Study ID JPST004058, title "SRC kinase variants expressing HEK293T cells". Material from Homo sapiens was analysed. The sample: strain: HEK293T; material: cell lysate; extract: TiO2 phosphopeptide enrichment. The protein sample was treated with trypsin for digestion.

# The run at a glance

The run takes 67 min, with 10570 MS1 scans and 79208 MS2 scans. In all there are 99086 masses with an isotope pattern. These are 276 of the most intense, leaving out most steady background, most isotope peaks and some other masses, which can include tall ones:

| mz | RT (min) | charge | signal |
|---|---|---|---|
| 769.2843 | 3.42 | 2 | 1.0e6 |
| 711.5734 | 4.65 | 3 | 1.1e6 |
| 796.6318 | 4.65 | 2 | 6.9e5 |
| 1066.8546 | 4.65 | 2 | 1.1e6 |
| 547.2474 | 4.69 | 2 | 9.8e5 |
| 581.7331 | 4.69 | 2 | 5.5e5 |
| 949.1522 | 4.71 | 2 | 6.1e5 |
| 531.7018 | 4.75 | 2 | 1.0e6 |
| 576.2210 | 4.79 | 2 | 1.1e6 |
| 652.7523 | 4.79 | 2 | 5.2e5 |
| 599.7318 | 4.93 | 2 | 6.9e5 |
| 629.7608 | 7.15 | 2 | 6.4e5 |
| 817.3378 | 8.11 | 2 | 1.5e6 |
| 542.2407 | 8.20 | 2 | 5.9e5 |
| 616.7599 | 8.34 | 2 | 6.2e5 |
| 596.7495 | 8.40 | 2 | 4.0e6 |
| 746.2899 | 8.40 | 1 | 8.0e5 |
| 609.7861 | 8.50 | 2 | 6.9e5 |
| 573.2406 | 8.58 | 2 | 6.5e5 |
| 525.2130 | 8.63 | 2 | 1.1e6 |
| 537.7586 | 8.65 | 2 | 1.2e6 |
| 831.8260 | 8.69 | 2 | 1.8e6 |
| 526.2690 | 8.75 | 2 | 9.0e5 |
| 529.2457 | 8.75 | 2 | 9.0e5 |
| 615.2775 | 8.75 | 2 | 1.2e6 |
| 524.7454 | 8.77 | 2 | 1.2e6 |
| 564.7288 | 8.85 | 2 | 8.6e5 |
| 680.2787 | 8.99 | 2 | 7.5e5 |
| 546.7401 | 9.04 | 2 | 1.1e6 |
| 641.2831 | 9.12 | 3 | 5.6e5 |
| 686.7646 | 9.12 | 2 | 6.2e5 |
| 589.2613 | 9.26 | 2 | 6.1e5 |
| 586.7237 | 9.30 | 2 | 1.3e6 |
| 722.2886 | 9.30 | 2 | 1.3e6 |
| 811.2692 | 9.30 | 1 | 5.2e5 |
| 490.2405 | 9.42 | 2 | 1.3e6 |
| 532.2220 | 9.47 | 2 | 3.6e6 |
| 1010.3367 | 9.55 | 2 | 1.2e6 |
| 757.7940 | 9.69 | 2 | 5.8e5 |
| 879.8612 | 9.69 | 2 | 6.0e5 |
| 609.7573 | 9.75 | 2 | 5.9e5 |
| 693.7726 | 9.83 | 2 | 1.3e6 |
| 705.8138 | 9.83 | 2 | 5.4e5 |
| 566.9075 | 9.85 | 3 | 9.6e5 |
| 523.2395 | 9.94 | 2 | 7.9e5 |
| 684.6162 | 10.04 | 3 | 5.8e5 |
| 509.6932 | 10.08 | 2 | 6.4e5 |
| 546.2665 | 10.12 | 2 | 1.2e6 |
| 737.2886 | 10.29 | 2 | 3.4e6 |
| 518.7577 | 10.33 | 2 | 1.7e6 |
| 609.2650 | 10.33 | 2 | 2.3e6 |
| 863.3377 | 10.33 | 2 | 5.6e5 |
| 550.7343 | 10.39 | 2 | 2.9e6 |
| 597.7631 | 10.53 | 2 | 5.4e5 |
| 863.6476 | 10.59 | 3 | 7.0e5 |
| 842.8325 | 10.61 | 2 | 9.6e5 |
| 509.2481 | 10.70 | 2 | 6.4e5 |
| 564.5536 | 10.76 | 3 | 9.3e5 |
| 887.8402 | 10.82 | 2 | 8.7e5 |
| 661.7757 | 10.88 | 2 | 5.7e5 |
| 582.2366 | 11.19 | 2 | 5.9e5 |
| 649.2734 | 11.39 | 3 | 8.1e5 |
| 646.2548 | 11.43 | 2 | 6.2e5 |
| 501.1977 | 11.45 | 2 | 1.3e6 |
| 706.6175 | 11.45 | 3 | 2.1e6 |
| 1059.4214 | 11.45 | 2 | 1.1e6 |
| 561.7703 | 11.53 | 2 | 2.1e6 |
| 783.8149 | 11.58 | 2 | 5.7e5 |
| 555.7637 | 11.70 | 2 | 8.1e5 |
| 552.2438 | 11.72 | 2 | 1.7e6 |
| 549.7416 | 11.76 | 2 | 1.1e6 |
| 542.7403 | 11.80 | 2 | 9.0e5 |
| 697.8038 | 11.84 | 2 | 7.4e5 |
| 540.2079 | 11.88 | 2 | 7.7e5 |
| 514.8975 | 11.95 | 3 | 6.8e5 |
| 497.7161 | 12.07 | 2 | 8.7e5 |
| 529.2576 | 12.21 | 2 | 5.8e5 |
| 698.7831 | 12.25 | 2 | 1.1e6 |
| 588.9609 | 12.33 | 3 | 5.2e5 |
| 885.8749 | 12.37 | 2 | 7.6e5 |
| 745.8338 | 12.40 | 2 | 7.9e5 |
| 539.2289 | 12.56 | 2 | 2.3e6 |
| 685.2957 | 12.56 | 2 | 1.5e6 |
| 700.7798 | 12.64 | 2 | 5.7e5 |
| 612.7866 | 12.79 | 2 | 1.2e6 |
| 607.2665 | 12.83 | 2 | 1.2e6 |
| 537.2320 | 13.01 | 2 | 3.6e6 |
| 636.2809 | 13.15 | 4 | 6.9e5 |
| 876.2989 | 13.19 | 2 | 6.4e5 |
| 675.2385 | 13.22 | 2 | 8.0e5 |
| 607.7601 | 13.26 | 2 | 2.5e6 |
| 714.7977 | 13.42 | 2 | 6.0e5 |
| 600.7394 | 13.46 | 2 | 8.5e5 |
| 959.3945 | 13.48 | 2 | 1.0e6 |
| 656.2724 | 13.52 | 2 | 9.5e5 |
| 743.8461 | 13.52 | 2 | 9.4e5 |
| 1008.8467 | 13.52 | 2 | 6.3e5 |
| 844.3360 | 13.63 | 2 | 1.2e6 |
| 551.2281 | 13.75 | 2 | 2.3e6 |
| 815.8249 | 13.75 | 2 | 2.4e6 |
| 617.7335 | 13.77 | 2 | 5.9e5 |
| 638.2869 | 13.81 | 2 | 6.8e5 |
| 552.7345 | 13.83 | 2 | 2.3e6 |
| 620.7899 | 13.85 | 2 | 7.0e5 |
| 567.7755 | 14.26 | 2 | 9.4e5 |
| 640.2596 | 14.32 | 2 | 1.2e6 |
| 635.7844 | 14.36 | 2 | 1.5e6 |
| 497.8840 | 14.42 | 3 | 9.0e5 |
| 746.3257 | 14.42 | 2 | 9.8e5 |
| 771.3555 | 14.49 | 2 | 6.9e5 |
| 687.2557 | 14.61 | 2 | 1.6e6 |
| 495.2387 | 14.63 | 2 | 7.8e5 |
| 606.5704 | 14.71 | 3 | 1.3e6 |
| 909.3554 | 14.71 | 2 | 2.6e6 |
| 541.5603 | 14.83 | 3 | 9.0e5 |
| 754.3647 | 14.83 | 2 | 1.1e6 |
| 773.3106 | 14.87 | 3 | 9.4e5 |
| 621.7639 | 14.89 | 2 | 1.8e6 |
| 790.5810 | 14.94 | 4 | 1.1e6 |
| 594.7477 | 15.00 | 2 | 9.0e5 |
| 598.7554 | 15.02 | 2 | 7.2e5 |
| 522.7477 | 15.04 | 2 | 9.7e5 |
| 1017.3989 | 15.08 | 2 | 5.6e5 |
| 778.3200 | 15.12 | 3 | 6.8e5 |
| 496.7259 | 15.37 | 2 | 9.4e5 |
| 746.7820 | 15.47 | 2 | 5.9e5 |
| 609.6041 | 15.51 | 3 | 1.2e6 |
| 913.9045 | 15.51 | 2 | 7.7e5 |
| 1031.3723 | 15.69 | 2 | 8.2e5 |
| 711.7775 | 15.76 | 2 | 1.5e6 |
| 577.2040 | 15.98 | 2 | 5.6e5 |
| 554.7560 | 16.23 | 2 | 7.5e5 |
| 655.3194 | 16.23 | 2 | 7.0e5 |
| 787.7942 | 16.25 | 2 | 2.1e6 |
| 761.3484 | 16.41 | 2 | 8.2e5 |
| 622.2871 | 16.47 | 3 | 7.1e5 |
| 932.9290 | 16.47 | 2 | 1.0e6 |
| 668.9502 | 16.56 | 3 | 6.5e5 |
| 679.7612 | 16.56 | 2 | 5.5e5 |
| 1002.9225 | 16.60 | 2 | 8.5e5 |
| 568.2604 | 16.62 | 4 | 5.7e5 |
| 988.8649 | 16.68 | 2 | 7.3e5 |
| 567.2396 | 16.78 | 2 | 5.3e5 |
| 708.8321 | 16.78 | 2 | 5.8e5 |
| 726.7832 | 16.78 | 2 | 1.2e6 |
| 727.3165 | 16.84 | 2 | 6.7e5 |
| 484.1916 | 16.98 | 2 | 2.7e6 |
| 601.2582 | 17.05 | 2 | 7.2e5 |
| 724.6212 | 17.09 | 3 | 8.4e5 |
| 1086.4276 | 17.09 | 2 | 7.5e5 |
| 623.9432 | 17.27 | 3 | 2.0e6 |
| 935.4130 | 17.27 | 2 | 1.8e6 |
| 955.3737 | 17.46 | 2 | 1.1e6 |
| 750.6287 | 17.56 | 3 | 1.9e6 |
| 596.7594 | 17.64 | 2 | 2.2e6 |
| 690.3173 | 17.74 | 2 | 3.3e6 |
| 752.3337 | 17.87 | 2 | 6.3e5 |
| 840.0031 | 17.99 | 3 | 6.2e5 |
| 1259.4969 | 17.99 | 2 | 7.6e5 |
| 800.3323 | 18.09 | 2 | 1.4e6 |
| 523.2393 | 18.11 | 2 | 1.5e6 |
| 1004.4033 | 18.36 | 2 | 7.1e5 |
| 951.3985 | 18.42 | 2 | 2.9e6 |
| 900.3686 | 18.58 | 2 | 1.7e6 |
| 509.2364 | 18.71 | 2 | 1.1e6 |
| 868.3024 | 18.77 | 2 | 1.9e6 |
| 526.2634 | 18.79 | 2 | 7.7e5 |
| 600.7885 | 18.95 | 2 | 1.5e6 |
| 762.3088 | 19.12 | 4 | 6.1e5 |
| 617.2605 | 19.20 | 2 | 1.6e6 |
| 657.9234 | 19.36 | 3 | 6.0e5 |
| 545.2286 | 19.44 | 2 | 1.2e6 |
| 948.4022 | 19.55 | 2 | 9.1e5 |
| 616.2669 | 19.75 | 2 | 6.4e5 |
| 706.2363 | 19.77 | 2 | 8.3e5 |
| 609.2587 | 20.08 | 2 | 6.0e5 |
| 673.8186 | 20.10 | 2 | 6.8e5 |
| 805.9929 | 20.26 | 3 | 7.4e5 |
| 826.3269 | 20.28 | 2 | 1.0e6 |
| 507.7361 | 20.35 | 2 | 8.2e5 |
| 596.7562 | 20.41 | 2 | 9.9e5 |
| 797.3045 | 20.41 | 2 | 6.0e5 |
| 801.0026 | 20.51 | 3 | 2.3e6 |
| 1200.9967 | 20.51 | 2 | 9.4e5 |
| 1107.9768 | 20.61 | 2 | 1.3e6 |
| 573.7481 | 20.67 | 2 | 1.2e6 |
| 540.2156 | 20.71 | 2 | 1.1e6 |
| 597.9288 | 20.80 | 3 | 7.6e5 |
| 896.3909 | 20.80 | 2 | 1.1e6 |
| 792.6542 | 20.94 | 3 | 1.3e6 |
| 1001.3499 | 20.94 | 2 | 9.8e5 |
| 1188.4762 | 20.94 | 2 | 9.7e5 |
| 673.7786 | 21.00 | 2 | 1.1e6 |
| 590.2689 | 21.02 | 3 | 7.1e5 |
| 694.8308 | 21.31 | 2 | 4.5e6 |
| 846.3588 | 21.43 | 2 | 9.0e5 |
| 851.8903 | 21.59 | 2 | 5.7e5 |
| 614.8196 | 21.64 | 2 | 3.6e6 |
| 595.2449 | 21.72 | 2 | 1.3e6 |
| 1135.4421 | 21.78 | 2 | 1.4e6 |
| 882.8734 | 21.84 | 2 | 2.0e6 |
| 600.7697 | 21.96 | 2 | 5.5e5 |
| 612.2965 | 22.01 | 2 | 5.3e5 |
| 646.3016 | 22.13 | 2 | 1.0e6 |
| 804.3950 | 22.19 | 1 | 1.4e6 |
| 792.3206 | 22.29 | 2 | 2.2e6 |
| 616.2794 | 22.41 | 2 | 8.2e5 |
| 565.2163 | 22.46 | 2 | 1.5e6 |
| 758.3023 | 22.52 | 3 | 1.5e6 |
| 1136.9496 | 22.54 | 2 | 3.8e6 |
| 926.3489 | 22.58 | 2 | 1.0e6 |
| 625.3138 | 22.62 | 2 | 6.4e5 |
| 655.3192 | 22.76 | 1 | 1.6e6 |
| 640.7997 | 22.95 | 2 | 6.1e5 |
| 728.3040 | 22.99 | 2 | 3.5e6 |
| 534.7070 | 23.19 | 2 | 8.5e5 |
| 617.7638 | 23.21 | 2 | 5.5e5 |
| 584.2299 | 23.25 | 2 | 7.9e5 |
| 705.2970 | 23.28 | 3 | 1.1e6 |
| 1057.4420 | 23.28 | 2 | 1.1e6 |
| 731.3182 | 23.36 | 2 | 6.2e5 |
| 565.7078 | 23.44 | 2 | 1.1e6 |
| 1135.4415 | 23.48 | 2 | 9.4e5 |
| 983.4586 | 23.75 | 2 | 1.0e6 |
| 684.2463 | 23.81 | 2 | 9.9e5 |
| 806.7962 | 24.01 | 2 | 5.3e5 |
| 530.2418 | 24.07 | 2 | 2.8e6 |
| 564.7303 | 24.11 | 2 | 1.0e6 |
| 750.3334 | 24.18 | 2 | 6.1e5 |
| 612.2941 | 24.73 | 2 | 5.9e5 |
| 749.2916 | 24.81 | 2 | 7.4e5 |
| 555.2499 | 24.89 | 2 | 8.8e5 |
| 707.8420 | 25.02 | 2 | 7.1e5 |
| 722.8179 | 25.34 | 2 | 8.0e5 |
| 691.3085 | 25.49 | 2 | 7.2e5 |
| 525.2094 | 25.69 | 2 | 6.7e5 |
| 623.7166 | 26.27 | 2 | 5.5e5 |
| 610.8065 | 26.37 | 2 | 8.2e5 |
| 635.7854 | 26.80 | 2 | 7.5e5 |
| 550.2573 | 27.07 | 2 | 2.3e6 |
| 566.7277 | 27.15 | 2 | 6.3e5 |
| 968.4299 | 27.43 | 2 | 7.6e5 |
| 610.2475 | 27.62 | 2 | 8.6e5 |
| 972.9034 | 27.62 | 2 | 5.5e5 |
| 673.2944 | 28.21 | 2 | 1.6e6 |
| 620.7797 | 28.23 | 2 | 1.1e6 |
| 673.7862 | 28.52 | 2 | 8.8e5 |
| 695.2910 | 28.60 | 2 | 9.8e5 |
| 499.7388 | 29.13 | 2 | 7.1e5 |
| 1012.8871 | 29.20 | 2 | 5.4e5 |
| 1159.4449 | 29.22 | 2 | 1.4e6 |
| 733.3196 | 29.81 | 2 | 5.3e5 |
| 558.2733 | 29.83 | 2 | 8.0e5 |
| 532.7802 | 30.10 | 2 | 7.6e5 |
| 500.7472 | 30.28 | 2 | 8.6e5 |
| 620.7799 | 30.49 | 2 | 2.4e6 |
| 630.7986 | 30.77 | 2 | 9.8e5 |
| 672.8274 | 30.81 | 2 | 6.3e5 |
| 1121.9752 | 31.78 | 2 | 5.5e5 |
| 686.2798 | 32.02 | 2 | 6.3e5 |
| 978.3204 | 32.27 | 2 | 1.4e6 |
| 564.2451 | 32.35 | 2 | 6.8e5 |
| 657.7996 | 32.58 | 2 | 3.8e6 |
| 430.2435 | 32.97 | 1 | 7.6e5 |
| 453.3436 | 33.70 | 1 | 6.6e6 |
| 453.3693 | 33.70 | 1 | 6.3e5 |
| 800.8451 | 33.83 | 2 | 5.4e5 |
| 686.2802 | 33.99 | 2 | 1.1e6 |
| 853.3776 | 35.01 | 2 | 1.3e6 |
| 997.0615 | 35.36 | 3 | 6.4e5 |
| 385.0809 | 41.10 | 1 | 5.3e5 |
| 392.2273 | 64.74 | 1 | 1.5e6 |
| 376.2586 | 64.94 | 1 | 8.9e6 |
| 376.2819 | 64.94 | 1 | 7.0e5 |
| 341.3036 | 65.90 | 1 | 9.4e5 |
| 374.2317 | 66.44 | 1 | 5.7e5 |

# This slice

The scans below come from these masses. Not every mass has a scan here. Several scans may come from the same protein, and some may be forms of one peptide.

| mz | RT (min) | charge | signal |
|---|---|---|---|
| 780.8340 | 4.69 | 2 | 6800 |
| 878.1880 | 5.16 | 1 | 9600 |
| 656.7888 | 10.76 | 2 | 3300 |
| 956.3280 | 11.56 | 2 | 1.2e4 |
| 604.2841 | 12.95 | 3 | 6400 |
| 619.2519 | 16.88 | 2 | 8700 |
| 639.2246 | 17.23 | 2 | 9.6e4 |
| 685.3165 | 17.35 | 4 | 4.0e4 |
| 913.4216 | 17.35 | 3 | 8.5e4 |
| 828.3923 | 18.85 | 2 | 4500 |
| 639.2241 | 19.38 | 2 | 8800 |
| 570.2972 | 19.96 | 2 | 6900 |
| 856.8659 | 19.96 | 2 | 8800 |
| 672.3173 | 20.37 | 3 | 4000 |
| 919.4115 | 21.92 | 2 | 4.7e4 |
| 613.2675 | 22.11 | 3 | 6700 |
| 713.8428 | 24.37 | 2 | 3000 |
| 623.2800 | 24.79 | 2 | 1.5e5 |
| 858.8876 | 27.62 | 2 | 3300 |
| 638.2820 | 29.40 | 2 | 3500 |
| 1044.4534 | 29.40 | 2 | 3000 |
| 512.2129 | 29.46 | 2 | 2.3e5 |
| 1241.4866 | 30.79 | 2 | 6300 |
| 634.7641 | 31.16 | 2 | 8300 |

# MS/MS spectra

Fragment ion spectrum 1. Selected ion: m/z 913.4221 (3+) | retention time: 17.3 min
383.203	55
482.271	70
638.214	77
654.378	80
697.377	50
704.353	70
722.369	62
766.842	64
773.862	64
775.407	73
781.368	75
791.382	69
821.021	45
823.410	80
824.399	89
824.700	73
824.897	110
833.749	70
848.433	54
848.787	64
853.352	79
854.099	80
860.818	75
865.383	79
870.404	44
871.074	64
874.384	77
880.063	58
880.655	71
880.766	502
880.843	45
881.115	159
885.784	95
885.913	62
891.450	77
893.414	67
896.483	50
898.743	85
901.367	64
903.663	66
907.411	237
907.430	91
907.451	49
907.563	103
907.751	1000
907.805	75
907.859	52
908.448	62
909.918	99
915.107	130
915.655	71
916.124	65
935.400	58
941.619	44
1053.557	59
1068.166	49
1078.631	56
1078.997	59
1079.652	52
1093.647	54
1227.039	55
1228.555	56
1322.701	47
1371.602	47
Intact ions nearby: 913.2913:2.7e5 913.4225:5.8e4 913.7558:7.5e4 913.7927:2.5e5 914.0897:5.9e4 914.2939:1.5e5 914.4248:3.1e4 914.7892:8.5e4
Fragment annotation: {"383.203": "b3", "482.271": "b4", "704.353": "y8-H2O", "722.369": "y8", "766.842": "y15^2", "781.368": "b13-NH3^2", "791.382": "y9-H2O", "824.399": "b14-H3PO4^2", "824.897": "b14-H3PO4^2 isotope", "870.404": "y24^3", "880.766": "p-H3PO4^3", "907.411": "p-H2O^3", "907.751": "p-NH3^3", "1227.039": "y23^2"}
Call: ERPVQS(ph)LKTSRDTS(ph)PSSGSAVSSSK (very low); or ERPVQSLKTSRDTS(ph)PSS(ph)GSAVSSSK (very low); or ERPVQSLKTS(ph)RDTS(ph)PSSGSAVSSSK (very low); or ERPVQSLKTSRDT(ph)S(ph)PSSGSAVSSSK (very low)
The peaks do not settle the modification site.
Source protein: Periphilin-1 (PPHLN1, Q8NEY8), if the peptide is right

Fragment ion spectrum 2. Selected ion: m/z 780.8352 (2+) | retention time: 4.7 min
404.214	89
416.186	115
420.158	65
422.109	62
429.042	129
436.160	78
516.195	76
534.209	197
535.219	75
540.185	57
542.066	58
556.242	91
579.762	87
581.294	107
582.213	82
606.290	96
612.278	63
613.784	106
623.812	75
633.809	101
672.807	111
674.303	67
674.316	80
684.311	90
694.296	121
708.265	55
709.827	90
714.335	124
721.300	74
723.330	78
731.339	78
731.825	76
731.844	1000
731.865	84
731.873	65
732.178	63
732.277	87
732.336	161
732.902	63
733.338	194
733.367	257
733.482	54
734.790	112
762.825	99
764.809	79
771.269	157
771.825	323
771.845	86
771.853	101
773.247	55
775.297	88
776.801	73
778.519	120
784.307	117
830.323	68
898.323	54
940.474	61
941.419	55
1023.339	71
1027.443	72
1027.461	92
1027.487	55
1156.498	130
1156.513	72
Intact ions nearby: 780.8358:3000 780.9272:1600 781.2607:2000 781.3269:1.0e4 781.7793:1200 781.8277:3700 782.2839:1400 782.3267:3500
Fragment annotation: {"516.195": "b5-H2O", "534.209": "b5", "623.812": "y12-H3PO4^2", "708.265": "b7", "721.300": "y13-H2O^2", "731.844": "p-H3PO4^2", "771.825": "p-H2O^2", "1027.461": "y9", "1156.498": "y10"}
Call: TDSTESSGTQS(ph)PKR (moderate); or TDSTESSGT(ph)QSPKR (very low); or TDSTESS(ph)GTQSPKR (very low)
The peaks do not settle the modification site.
Source protein: Adenomatous polyposis coli protein (APC, P25054)

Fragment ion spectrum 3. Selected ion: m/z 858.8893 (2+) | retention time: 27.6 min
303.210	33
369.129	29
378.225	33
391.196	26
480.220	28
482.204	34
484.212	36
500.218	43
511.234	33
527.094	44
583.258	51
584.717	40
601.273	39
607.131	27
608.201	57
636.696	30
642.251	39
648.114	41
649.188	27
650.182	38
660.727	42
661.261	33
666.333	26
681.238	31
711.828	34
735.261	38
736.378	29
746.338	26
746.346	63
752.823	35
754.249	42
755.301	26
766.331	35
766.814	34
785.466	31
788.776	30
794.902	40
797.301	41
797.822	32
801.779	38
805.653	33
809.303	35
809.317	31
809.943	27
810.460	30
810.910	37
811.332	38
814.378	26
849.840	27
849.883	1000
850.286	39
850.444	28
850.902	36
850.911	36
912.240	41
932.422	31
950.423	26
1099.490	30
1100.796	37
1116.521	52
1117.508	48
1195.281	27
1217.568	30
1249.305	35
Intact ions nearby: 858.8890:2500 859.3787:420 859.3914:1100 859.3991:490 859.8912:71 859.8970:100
Fragment annotation: {"303.210": "y2", "369.129": "b3-H2O", "482.204": "b4-H2O", "500.218": "b4", "583.258": "b5-H2O", "601.273": "b5", "661.261": "y4", "849.883": "p-H2O^2", "932.422": "y7", "1099.490": "y9-NH3", "1116.521": "y9", "1217.568": "y10"}
Call: EPC(cam)ITPSGITY(ph)DRK (high)
Source protein: E3 ubiquitin-protein ligase CHIP (STUB1, Q9UNE7)

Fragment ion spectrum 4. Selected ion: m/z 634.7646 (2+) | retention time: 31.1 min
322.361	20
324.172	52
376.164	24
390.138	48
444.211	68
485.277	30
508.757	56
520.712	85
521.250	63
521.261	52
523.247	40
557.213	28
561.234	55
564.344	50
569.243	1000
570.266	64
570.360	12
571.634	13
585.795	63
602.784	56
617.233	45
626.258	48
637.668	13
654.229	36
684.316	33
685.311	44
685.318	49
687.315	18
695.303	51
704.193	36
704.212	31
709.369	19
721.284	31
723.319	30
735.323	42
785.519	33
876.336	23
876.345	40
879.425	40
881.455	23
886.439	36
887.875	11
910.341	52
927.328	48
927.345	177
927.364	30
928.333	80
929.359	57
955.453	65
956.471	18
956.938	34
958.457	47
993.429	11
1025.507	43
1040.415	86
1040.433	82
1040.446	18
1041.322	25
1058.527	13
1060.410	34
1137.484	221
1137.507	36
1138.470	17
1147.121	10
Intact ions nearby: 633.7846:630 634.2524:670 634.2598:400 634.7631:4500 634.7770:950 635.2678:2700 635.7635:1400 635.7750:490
Fragment annotation: {"324.172": "b3-H2O", "376.164": "y3-NH3", "520.712": "y7^2", "521.250": "y4", "569.243": "y8^2", "626.258": "p-NH3^2", "684.316": "y5", "876.336": "b6", "927.345": "y6", "1040.433": "y7", "1137.484": "y8"}
Call: MPIY(ph)YQMSR (high)
Source protein: Ataxin-1-like (ATXN1L, P0C7T5)

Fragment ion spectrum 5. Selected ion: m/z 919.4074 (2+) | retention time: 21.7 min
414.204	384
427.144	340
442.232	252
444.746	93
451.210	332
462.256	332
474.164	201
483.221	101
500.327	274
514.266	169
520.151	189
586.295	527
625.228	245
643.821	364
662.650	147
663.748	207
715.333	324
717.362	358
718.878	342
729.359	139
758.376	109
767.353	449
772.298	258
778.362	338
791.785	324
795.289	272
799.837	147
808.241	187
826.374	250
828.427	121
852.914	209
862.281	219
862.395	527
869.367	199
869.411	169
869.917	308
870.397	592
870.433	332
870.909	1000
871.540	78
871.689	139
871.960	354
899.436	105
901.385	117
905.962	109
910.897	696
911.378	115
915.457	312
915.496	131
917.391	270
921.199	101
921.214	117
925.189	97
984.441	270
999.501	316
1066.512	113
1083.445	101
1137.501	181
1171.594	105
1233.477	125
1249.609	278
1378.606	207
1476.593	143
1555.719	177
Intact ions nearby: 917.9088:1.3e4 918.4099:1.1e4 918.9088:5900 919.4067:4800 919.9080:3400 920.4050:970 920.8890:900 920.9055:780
Fragment annotation: {"414.204": "b5", "586.295": "y5", "715.333": "y6", "778.362": "y15-H3PO4^2", "795.289": "b8", "828.427": "y7", "870.397": "p-H3PO4^2", "910.897": "p-NH3^2", "915.457": "y8", "1378.606": "b14-H3PO4", "1476.593": "b14", "1555.719": "y15-H3PO4"}
Call: ALGGDVS(ph)DQSLESHSQK (high)
Source protein: G patch domain-containing protein 8 (GPATCH8, Q9UKJ3)

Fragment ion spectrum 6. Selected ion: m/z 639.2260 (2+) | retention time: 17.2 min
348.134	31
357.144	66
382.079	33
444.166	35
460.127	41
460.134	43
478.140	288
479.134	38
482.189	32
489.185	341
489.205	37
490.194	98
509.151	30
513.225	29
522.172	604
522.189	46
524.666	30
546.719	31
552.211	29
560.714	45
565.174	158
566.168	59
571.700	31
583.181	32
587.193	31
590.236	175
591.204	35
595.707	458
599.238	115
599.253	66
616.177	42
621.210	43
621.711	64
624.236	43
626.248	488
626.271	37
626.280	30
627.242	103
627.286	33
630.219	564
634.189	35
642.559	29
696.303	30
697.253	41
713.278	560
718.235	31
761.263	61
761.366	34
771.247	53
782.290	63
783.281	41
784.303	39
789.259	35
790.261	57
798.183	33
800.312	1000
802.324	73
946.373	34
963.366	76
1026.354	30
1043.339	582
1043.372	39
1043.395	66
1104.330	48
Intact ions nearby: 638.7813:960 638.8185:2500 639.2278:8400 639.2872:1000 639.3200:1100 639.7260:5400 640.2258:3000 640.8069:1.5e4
Fragment annotation: {"348.134": "y5-H2O^2", "357.144": "y5^2", "460.127": "b3-H2O", "478.140": "b3", "489.185": "y3", "522.172": "y7^2", "565.174": "b4", "587.193": "y8-NH3^2", "590.236": "p-H3PO4^2", "595.707": "y8^2", "626.248": "y4", "630.219": "p-H2O^2", "634.189": "b5-H2O", "713.278": "y5", "761.263": "a6", "771.247": "b6-H2O", "782.290": "y6-H2O", "783.281": "y6-NH3", "789.259": "b6", "800.312": "y6", "1043.339": "y7"}
Call: SFY(ph)SSHY(ph)AR (very high)
Source protein: Periphilin-1 (PPHLN1, Q8NEY8)

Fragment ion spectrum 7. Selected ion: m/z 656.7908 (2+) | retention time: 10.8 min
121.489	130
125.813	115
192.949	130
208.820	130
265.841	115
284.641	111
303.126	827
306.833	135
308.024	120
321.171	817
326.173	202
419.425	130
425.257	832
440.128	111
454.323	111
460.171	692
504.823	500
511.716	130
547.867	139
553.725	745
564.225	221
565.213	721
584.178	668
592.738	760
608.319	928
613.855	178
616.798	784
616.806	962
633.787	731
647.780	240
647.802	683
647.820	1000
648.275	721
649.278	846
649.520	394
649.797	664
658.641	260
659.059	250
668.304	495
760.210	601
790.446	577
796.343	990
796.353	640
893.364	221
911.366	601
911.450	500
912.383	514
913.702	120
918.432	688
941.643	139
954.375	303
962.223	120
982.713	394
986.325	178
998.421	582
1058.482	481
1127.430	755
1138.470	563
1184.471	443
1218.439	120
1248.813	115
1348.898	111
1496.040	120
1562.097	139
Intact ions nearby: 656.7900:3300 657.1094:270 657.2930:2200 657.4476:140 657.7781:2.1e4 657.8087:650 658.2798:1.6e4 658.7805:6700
Fragment annotation: {"425.257": "y3", "564.225": "y9^2", "565.213": "int(AY(ph)IH)", "592.738": "y10^2", "647.780": "p-H2O^2", "648.275": "p-NH3^2", "668.304": "y4", "796.353": "y6", "893.364": "y7-H2O", "911.366": "y7", "998.421": "y8", "1127.430": "y9", "1138.470": "b10", "1184.471": "y10"}
Call: KGESDGAY(ph)IHR (very high)
Source protein: Coiled-coil domain-containing protein 137 (CCDC137, Q6PK04)

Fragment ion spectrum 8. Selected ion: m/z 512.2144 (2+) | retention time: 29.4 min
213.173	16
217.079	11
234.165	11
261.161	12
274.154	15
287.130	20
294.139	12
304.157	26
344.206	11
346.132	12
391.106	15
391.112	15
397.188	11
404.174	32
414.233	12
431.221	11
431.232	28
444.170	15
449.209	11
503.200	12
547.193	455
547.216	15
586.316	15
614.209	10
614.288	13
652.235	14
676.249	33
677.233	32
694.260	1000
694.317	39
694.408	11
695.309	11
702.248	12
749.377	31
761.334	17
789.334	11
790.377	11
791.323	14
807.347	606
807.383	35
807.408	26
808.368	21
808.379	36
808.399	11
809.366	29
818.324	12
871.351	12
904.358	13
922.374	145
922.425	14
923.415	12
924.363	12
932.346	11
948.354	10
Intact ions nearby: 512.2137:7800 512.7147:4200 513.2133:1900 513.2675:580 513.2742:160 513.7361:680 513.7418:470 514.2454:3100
Fragment annotation: {"217.079": "b2", "261.161": "int(LF)", "287.130": "y2-NH3", "304.157": "y2", "391.106": "int(FY(ph))", "404.174": "y5^2", "503.200": "p-H2O^2", "547.193": "y3", "676.249": "y4-H2O", "677.233": "y4-NH3", "694.260": "y4", "702.248": "b5-H2O", "789.334": "y5-H2O", "807.347": "y5", "904.358": "y6-H2O", "922.374": "y6"}
Call: TDLFY(ph)ER (very high)
Source protein: PHD finger-like domain-containing protein 5A (PHF5A, Q7RTV0)

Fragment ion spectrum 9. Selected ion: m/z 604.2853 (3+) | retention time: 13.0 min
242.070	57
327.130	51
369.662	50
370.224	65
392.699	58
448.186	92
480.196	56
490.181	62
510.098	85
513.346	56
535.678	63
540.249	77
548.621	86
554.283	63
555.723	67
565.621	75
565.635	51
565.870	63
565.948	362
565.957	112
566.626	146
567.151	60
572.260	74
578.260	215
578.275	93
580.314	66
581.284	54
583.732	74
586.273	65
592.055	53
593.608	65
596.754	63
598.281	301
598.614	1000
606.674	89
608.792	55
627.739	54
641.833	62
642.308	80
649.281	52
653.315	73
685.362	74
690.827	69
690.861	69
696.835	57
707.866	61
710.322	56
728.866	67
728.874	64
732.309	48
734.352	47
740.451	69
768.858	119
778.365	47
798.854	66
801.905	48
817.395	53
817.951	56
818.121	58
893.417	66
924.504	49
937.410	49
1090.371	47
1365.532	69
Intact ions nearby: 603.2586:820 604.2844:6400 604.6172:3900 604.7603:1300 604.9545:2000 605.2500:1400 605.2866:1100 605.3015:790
Fragment annotation: {"327.130": "b3-NH3", "370.224": "y6^2", "513.346": "y4", "598.281": "p-H2O^3", "598.614": "p-NH3^3", "641.833": "y12-H3PO4^2", "685.362": "y13-H3PO4^2", "690.827": "y12^2", "728.874": "y14-H3PO4^2", "734.352": "y13^2", "768.858": "y14-H2O^2"}
Call: QQSSSSKGDS(ph)PELKPR (low); or QQSSSS(ph)KGDSPELKPR (very low); or QQSSS(ph)SKGDSPELKPR (very low)
The peaks do not settle the modification site.
Source protein: Disabled homolog 2-interacting protein (DAB2IP, Q5VWQ8)

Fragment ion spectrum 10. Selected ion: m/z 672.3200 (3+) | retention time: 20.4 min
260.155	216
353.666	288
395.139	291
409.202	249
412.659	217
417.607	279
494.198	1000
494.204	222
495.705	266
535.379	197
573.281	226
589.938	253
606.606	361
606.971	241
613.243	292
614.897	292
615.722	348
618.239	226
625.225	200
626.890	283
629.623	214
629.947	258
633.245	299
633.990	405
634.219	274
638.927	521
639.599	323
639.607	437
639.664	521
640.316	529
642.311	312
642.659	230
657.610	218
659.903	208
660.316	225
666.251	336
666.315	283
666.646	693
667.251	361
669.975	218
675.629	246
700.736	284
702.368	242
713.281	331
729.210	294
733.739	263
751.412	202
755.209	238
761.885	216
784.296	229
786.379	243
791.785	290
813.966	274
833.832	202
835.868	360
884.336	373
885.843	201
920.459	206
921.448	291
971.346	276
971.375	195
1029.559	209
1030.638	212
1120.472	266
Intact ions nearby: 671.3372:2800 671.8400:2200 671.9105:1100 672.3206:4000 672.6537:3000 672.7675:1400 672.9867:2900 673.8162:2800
Fragment annotation: {"629.623": "y15^3", "639.664": "p-H3PO4^3", "666.315": "p-H2O^3", "666.646": "p-NH3^3", "835.868": "y13-H2O^2"}
Call: KPTSPVKPIPQNT(ph)EY(ph)R (very low); or KPTS(ph)PVKPIPQNTEY(ph)R (very low); or KPTS(ph)PVKPIPQNT(ph)EYR (very low)
The peaks do not settle the modification site.
Source protein: Adenomatous polyposis coli protein (APC, P25054), if the peptide is right

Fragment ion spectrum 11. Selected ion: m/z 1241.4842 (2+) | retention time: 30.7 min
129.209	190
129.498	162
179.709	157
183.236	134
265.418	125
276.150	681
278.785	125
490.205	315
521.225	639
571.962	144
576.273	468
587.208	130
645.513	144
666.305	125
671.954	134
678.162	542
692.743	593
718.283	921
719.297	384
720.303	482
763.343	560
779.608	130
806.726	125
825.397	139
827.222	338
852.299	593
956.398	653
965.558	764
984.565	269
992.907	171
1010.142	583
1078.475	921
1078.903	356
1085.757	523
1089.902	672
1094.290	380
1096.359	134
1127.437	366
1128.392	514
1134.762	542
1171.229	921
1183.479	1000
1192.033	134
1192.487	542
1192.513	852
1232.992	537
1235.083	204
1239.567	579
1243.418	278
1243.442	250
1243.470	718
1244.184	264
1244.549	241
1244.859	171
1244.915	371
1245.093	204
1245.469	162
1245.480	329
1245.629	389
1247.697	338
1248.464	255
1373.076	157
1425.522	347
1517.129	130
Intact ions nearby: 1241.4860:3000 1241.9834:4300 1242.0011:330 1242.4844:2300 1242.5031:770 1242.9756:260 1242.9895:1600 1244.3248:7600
Fragment annotation: {"276.150": "y2", "718.283": "b7", "763.343": "y6", "1089.902": "y19-H2O^2", "1127.437": "y20^2", "1192.487": "p-H3PO4^2", "1232.992": "p-NH3^2", "1425.522": "b14"}
Call: DLGSTEDGDGTDDFLT(ph)DKEDEK (very low); or DLGSTEDGDGT(ph)DDFLTDKEDEK (very low); or DLGS(ph)TEDGDGTDDFLTDKEDEK (very low)
The peaks do not settle the modification site.
Source protein: Surfeit locus protein 2 (SURF2, Q15527), if the peptide is right

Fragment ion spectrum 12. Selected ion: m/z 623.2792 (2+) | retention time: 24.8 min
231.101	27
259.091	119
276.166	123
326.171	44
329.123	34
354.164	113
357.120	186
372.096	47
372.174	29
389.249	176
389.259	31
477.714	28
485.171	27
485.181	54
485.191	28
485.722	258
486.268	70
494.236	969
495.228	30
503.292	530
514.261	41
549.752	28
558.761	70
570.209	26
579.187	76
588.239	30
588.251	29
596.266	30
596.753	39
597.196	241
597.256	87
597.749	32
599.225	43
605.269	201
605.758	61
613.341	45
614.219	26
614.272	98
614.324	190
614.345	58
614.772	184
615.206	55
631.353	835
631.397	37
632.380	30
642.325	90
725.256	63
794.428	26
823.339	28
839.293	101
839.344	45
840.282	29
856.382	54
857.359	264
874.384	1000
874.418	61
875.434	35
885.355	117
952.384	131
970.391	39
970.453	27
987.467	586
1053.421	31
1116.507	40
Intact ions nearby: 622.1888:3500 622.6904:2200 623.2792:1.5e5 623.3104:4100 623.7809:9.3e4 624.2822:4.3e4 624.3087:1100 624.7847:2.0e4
Fragment annotation: {"231.101": "a2", "259.091": "b2", "276.166": "y2", "329.123": "int(LY(ph)-CO)", "354.164": "b3-H2O", "357.120": "int(LY(ph))", "372.096": "int(Y(ph)Q)", "372.174": "b3", "389.249": "y3", "485.181": "int(LY(ph)Q)", "485.722": "y7-NH3^2", "486.268": "y4-NH3", "494.236": "y7^2", "503.292": "y4", "549.752": "y8-H2O^2", "558.761": "y8^2", "597.196": "b4-H2O", "599.225": "int(LY(ph)QN)", "613.341": "y5-H2O", "614.219": "int(ELY(ph)Q)", "614.272": "p-H2O^2", "614.324": "y5-NH3", "614.772": "p-NH3^2", "615.206": "b4", "631.353": "y5", "725.256": "b5-H2O", "839.293": "b6-H2O", "840.282": "b6-NH3", "857.359": "y6-NH3", "874.384": "y6", "952.384": "b7-H2O", "970.391": "b7", "987.467": "y7", "1053.421": "b8-H2O", "1116.507": "y8"}
Call: EELY(ph)QNLTR (very high)
Source protein: Spectrin alpha chain, non-erythrocytic 1 (SPTAN1, Q13813)

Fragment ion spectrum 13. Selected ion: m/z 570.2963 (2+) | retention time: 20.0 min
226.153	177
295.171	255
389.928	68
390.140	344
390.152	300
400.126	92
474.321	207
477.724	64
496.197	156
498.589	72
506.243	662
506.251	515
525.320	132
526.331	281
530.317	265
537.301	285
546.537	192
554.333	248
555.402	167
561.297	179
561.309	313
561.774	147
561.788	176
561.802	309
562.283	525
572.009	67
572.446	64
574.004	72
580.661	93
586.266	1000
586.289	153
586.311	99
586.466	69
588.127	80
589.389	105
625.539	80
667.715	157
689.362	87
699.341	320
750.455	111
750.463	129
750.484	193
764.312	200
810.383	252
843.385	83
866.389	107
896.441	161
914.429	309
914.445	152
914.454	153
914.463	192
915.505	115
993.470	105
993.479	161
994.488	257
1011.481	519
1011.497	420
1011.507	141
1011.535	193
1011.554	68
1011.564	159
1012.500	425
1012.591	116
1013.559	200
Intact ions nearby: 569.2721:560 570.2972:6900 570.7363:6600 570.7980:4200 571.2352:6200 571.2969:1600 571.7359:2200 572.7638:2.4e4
Fragment annotation: {"226.153": "b2", "295.171": "b3-H2O", "390.140": "y2", "506.251": "y8^2", "537.301": "b5-NH3", "554.333": "b5", "561.297": "p-H2O^2", "561.788": "p-NH3^2", "586.266": "y4", "699.341": "y5", "750.455": "b7", "810.383": "y6-NH3", "896.441": "y7-H2O", "914.445": "y7", "993.479": "b8", "1011.497": "y8"}
Call: KPSQLPVY(ph)K (very high)
Source protein: Adenomatous polyposis coli protein (APC, P25054)

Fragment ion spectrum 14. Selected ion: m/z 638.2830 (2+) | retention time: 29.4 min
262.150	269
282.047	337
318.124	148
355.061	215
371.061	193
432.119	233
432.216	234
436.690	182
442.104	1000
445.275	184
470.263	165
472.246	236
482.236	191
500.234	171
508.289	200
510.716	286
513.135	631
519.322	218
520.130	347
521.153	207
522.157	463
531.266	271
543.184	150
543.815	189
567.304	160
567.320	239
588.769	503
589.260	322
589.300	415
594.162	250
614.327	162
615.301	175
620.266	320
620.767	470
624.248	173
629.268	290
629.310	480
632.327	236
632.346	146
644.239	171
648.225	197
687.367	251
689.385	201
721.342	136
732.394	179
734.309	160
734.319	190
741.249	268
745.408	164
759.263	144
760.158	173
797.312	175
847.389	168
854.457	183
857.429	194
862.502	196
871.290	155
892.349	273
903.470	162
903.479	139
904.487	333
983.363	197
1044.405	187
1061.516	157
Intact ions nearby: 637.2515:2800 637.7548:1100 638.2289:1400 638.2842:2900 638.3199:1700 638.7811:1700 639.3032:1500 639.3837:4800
Fragment annotation: {"432.119": "a3", "442.104": "b3-H2O", "513.135": "b4-H2O", "589.300": "p-H3PO4^2", "615.301": "y5-NH3", "629.268": "p-H2O^2", "632.327": "y5", "644.239": "b5", "741.249": "b6-H2O", "745.408": "y6", "759.263": "b6", "903.479": "y8", "983.363": "b8-H2O"}
Call: EY(ph)SALDELQK (high)
Source protein: RWD domain-containing protein 3 (RWDD3, Q9Y3V2)

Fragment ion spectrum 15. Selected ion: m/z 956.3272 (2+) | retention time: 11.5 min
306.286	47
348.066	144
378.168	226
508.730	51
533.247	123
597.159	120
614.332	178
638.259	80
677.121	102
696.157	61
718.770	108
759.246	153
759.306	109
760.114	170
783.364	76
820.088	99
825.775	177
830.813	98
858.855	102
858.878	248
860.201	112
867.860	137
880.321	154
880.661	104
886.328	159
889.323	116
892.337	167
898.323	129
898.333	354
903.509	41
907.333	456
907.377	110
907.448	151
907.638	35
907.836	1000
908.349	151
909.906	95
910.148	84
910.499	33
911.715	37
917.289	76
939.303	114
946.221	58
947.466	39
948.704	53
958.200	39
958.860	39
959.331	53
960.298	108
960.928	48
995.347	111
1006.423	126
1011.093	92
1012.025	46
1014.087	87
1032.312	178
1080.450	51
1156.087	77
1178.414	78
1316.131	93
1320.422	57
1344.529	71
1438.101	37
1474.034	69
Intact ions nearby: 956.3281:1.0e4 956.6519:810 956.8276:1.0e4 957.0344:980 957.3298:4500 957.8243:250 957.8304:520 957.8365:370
Fragment annotation: {"378.168": "b3", "718.770": "y12-H3PO4^2", "880.321": "y7", "907.333": "p-H3PO4^2", "917.289": "b7", "995.347": "y8", "1032.312": "b8", "1178.414": "y10-H3PO4"}
Call: YVDEENS(ph)DGETS(ph)NHR (low); or YVDEENS(ph)DGET(ph)SNHR (very low); or Y(ph)VDEENSDGETS(ph)NHR (very low)
The peaks do not settle the modification site.
Source protein: Protein KRI1 homolog (KRI1, Q8N9T8)

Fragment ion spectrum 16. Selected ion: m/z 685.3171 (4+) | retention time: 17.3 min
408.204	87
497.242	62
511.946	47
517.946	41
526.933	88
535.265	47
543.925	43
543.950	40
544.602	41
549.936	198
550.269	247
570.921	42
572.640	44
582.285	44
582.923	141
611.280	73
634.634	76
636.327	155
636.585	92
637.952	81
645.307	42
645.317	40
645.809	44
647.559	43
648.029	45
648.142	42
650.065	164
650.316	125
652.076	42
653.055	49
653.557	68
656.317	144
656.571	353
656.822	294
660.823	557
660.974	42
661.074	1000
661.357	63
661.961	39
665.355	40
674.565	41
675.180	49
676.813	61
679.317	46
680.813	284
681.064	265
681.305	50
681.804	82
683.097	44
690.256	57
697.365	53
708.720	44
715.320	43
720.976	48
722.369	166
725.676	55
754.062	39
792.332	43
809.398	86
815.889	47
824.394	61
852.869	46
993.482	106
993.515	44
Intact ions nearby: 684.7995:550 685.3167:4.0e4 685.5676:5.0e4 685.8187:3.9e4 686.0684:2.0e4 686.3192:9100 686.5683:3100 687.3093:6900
Fragment annotation: {"408.204": "y4", "497.242": "y11^2", "526.933": "b13^3", "582.285": "y13-H3PO4^2", "653.055": "y24^4", "660.823": "p-H3PO4^4", "661.074": "p-H3PO4^4 isotope", "665.355": "y7", "680.813": "p-H2O^4", "681.064": "p-NH3^4", "681.305": "y19^3", "697.365": "b6", "720.976": "b19^3", "722.369": "y8", "809.398": "y9", "824.394": "b14-H3PO4^2", "993.482": "y11"}
Call: ERPVQSLKTS(ph)RDTS(ph)PSSGSAVSSSK (very low); or ERPVQSLKT(ph)SRDTS(ph)PSSGSAVSSSK (very low); or ERPVQSLKTSRDT(ph)S(ph)PSSGSAVSSSK (very low); or ERPVQSLKT(ph)S(ph)RDTSPSSGSAVSSSK (very low)
The peaks do not settle the modification site.
Source protein: Periphilin-1 (PPHLN1, Q8NEY8), if the peptide is right

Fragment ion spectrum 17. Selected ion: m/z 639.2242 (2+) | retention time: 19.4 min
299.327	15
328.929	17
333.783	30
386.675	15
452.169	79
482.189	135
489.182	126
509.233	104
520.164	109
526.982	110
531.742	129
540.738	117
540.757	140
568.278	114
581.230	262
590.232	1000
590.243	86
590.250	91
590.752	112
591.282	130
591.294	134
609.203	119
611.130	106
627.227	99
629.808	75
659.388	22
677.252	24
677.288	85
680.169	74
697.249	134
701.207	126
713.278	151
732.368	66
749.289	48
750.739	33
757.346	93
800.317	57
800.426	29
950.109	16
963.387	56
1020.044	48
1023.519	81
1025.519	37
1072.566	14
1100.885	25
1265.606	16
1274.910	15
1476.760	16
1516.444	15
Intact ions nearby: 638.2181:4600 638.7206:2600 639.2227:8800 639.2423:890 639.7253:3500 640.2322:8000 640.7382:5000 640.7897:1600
Same precursor as scan 6, but 2 min later. A modification may sit on another residue here, which would move the fragments between the two sites. Recurring here: scan 6's y3, y5 and y6.
Fragment annotation: {"482.189": "y7^2", "489.182": "y3", "590.232": "p-H3PO4^2", "713.278": "y5", "800.317": "y6", "963.387": "y7"}
Call: S(ph)FYSSHY(ph)AR (very high)
Source protein: Periphilin-1 (PPHLN1, Q8NEY8)

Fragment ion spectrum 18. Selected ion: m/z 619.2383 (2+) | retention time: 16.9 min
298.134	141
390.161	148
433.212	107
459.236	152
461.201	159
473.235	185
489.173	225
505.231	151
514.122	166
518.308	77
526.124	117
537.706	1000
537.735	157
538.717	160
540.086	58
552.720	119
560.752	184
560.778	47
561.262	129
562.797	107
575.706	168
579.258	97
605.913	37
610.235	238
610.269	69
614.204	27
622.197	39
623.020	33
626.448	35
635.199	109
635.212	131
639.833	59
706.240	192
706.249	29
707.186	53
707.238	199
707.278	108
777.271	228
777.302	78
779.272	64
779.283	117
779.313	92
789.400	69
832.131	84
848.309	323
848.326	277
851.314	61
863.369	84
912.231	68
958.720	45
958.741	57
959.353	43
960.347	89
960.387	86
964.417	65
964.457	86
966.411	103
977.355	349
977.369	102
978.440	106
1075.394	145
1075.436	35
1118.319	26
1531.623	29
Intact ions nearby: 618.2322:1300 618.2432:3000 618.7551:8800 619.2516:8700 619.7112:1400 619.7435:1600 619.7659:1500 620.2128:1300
Fragment annotation: {"390.161": "b3", "461.201": "b4", "537.706": "y9^2", "610.235": "p-H2O^2", "635.199": "y4", "706.240": "y5", "777.271": "y6", "848.309": "y7", "977.355": "y8"}
Call: YPEAAAC(cam)Y(ph)GR (very high)
Source protein: E3 ubiquitin-protein ligase CHIP (STUB1, Q9UNE7)

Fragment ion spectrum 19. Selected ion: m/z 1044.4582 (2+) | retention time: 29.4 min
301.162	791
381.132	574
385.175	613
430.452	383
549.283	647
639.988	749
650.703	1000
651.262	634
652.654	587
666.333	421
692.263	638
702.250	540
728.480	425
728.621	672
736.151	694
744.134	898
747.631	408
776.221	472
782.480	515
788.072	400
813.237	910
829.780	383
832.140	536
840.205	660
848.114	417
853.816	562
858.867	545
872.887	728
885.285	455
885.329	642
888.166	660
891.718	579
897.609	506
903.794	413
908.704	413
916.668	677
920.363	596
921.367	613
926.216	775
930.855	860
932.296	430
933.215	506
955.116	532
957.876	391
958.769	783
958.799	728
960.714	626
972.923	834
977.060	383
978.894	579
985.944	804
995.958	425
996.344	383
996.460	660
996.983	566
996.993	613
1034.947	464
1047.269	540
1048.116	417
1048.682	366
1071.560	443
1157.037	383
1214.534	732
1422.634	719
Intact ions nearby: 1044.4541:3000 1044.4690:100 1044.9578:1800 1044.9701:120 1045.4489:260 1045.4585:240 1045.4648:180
Fragment annotation: {"301.162": "b3", "549.283": "y5", "920.363": "b9-H3PO4", "921.367": "b9-H3PO4 isotope", "1422.634": "y13"}
Call: SGRS(ph)PTGNT(ph)PPVIDSVSEK (very low); or S(ph)GRSPTGNT(ph)PPVIDSVSEK (very low); or S(ph)GRS(ph)PTGNTPPVIDSVSEK (very low)
The peaks do not settle the modification site.
Source protein: Adenomatous polyposis coli protein (APC, P25054), if the peptide is right

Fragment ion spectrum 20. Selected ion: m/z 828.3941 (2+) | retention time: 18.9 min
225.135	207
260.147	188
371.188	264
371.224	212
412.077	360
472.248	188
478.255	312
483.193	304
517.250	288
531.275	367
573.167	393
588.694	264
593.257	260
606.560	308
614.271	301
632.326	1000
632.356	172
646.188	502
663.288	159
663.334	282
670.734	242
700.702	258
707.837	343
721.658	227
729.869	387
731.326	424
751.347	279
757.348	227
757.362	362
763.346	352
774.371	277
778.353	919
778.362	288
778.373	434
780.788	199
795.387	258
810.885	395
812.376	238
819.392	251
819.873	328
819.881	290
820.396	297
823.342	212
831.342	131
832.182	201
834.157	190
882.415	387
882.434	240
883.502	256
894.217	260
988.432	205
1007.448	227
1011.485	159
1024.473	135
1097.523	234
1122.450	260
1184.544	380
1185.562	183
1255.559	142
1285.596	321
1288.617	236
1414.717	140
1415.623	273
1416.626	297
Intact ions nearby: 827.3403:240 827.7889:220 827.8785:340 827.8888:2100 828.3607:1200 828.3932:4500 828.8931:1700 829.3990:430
Fragment annotation: {"371.188": "b3", "472.248": "b4", "632.326": "y5", "757.348": "b7-NH3", "763.346": "y13-NH3^2", "774.371": "b7", "778.362": "y6-NH3", "795.387": "y6", "819.392": "p-H2O^2", "819.881": "p-NH3^2", "882.415": "y7", "1007.448": "b9-NH3", "1024.473": "b9", "1097.523": "y9", "1184.544": "y10", "1285.596": "y11"}
Call: LQETSSQSYVEEQK (high)
Source protein: Protein KRI1 homolog (KRI1, Q8N9T8)

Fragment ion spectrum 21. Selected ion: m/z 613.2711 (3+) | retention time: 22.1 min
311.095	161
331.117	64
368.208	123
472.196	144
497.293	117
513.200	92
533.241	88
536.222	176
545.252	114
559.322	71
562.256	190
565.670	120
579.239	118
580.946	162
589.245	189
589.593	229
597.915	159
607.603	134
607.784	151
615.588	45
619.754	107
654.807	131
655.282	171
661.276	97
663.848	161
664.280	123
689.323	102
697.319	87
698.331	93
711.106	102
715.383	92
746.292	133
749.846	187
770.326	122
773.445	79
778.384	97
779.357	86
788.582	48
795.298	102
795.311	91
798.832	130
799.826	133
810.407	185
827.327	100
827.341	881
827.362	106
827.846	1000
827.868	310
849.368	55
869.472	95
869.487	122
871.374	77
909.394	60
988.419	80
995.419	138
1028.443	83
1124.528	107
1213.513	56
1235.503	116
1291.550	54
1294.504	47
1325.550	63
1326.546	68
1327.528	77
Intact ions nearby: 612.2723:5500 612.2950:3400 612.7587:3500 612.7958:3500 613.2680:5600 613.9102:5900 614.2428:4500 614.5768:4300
Fragment annotation: {"579.239": "y4", "589.593": "y16^3", "607.603": "p-NH3^3", "619.754": "y10^2", "697.319": "b8-H2O", "749.846": "y14-H3PO4^2", "770.326": "y13^2", "795.298": "y6", "798.832": "y14^2", "810.407": "y7-H3PO4", "827.341": "y15^2", "827.846": "y15^2 isotope", "995.419": "y8", "1325.550": "y11", "1326.546": "y11 isotope"}
Call: ALGGDVSDQSLESHS(ph)QK (moderate); or ALGGDVSDQSLES(ph)HSQK (very low)
The peaks do not settle the modification site.
Source protein: G patch domain-containing protein 8 (GPATCH8, Q9UKJ3)

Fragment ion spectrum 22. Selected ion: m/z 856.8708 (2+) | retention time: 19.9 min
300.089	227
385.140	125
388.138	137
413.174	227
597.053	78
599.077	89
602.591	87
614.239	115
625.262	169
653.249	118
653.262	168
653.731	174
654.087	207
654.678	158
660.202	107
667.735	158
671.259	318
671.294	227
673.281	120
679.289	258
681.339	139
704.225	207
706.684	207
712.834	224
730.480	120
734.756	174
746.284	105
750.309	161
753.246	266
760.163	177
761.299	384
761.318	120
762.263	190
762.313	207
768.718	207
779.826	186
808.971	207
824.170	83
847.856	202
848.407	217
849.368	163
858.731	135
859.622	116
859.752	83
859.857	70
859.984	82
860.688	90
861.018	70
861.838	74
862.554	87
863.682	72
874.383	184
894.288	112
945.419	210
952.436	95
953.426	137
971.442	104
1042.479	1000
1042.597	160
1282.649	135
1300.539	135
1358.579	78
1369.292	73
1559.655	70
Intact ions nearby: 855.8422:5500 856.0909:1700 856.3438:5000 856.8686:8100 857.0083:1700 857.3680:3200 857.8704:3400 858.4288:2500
Fragment annotation: {"413.174": "b6", "653.249": "b8-H2O", "671.259": "b8", "679.289": "y11^2", "750.309": "b9-H2O", "761.299": "y5", "779.826": "y14^2", "847.856": "p-H2O^2", "874.383": "y6", "945.419": "y7", "952.436": "b11", "1042.479": "y8", "1300.539": "y10"}
Call: GPSGGGEEPALSQY(ph)QR (high)
Source protein: Nuclear pore complex protein Nup88 (NUP88, Q99567)

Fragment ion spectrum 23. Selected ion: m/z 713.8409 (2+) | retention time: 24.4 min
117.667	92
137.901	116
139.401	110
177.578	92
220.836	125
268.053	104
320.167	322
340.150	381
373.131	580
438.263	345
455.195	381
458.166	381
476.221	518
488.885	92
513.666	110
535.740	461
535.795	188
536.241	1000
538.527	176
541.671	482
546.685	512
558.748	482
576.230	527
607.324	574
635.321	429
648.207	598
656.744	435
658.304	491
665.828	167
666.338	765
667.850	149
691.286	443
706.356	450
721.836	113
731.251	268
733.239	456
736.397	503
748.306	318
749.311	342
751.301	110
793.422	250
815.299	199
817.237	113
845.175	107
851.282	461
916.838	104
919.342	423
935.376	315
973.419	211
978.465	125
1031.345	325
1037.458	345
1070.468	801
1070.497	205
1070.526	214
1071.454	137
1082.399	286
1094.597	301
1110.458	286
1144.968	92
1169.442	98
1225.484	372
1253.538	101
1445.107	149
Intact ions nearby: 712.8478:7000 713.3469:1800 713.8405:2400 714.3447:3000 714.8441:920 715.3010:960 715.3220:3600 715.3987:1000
Fragment annotation: {"535.740": "y9^2", "691.286": "y5", "736.397": "b7", "748.306": "y6", "973.419": "y8", "1070.468": "y9"}
Call: LKDPPQGY(ph)FGPK (high)
Source protein: G patch domain-containing protein 8 (GPATCH8, Q9UKJ3)

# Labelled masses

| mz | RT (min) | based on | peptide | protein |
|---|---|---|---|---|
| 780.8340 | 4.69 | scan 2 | TDSTESSGTQS(ph)PKR (site uncertain) | APC |
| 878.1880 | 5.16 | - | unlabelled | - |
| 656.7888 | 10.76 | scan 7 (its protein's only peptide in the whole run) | KGESDGAY(ph)IHR | CCDC137 (rests on one peptide) |
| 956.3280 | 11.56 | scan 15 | YVDEENS(ph)DGETS(ph)NHR (site uncertain) | KRI1 |
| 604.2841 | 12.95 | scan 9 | QQSSSSKGDS(ph)PELKPR (site uncertain) | DAB2IP |
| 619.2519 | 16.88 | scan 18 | YPEAAAC(cam)Y(ph)GR | STUB1 |
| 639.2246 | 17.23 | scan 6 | SFY(ph)SSHY(ph)AR | PPHLN1 |
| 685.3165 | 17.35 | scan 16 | ERPVQSLKTS(ph)RDTS(ph)PSSGSAVSSSK (only a guess) | PPHLN1, if the peptide is right |
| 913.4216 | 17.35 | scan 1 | ERPVQS(ph)LKTSRDTS(ph)PSSGSAVSSSK (only a guess) | PPHLN1, if the peptide is right |
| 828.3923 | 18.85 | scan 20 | LQETSSQSYVEEQK | KRI1 |
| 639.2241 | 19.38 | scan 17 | S(ph)FYSSHY(ph)AR | PPHLN1 |
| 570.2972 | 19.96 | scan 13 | KPSQLPVY(ph)K | APC |
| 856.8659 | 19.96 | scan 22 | GPSGGGEEPALSQY(ph)QR | NUP88 |
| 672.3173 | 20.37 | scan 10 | KPTSPVKPIPQNT(ph)EY(ph)R (only a guess) | APC, if the peptide is right |
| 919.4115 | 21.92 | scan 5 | ALGGDVS(ph)DQSLESHSQK | GPATCH8 |
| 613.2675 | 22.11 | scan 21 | ALGGDVSDQSLESHS(ph)QK (site uncertain) | GPATCH8 |
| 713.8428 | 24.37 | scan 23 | LKDPPQGY(ph)FGPK | GPATCH8 |
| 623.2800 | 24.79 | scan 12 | EELY(ph)QNLTR | SPTAN1 |
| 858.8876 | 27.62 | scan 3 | EPC(cam)ITPSGITY(ph)DRK | STUB1 |
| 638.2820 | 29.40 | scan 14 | EY(ph)SALDELQK | RWDD3 |
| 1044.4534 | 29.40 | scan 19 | SGRS(ph)PTGNT(ph)PPVIDSVSEK (only a guess) | APC, if the peptide is right |
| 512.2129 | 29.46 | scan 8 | TDLFY(ph)ER | PHF5A |
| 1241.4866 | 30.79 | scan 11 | DLGSTEDGDGTDDFLT(ph)DKEDEK (only a guess) | SURF2, if the peptide is right |
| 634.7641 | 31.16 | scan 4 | MPIY(ph)YQMSR | ATXN1L |

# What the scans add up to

- Scans 2 and 13: 2 peptides of Adenomatous polyposis coli protein (APC, P25054). These scans cover residues 1608-1616 and 2820-2833 of its 2843 residues. Scans 10 and 19 may belong here too.
- Scans 3 and 18: 2 peptides of E3 ubiquitin-protein ligase CHIP (STUB1, Q9UNE7). These scans cover residues 42-51 and 242-255 of its 303 residues.
- Scans 5, 21 and 23: 2 peptides of G patch domain-containing protein 8 (GPATCH8, Q9UKJ3). These scans cover residues 485-501 and 1123-1134 of its 1502 residues.
- Scans 15 and 20: 2 peptides of Protein KRI1 homolog (KRI1, Q8N9T8). These scans cover residues 130-158 of its 703 residues.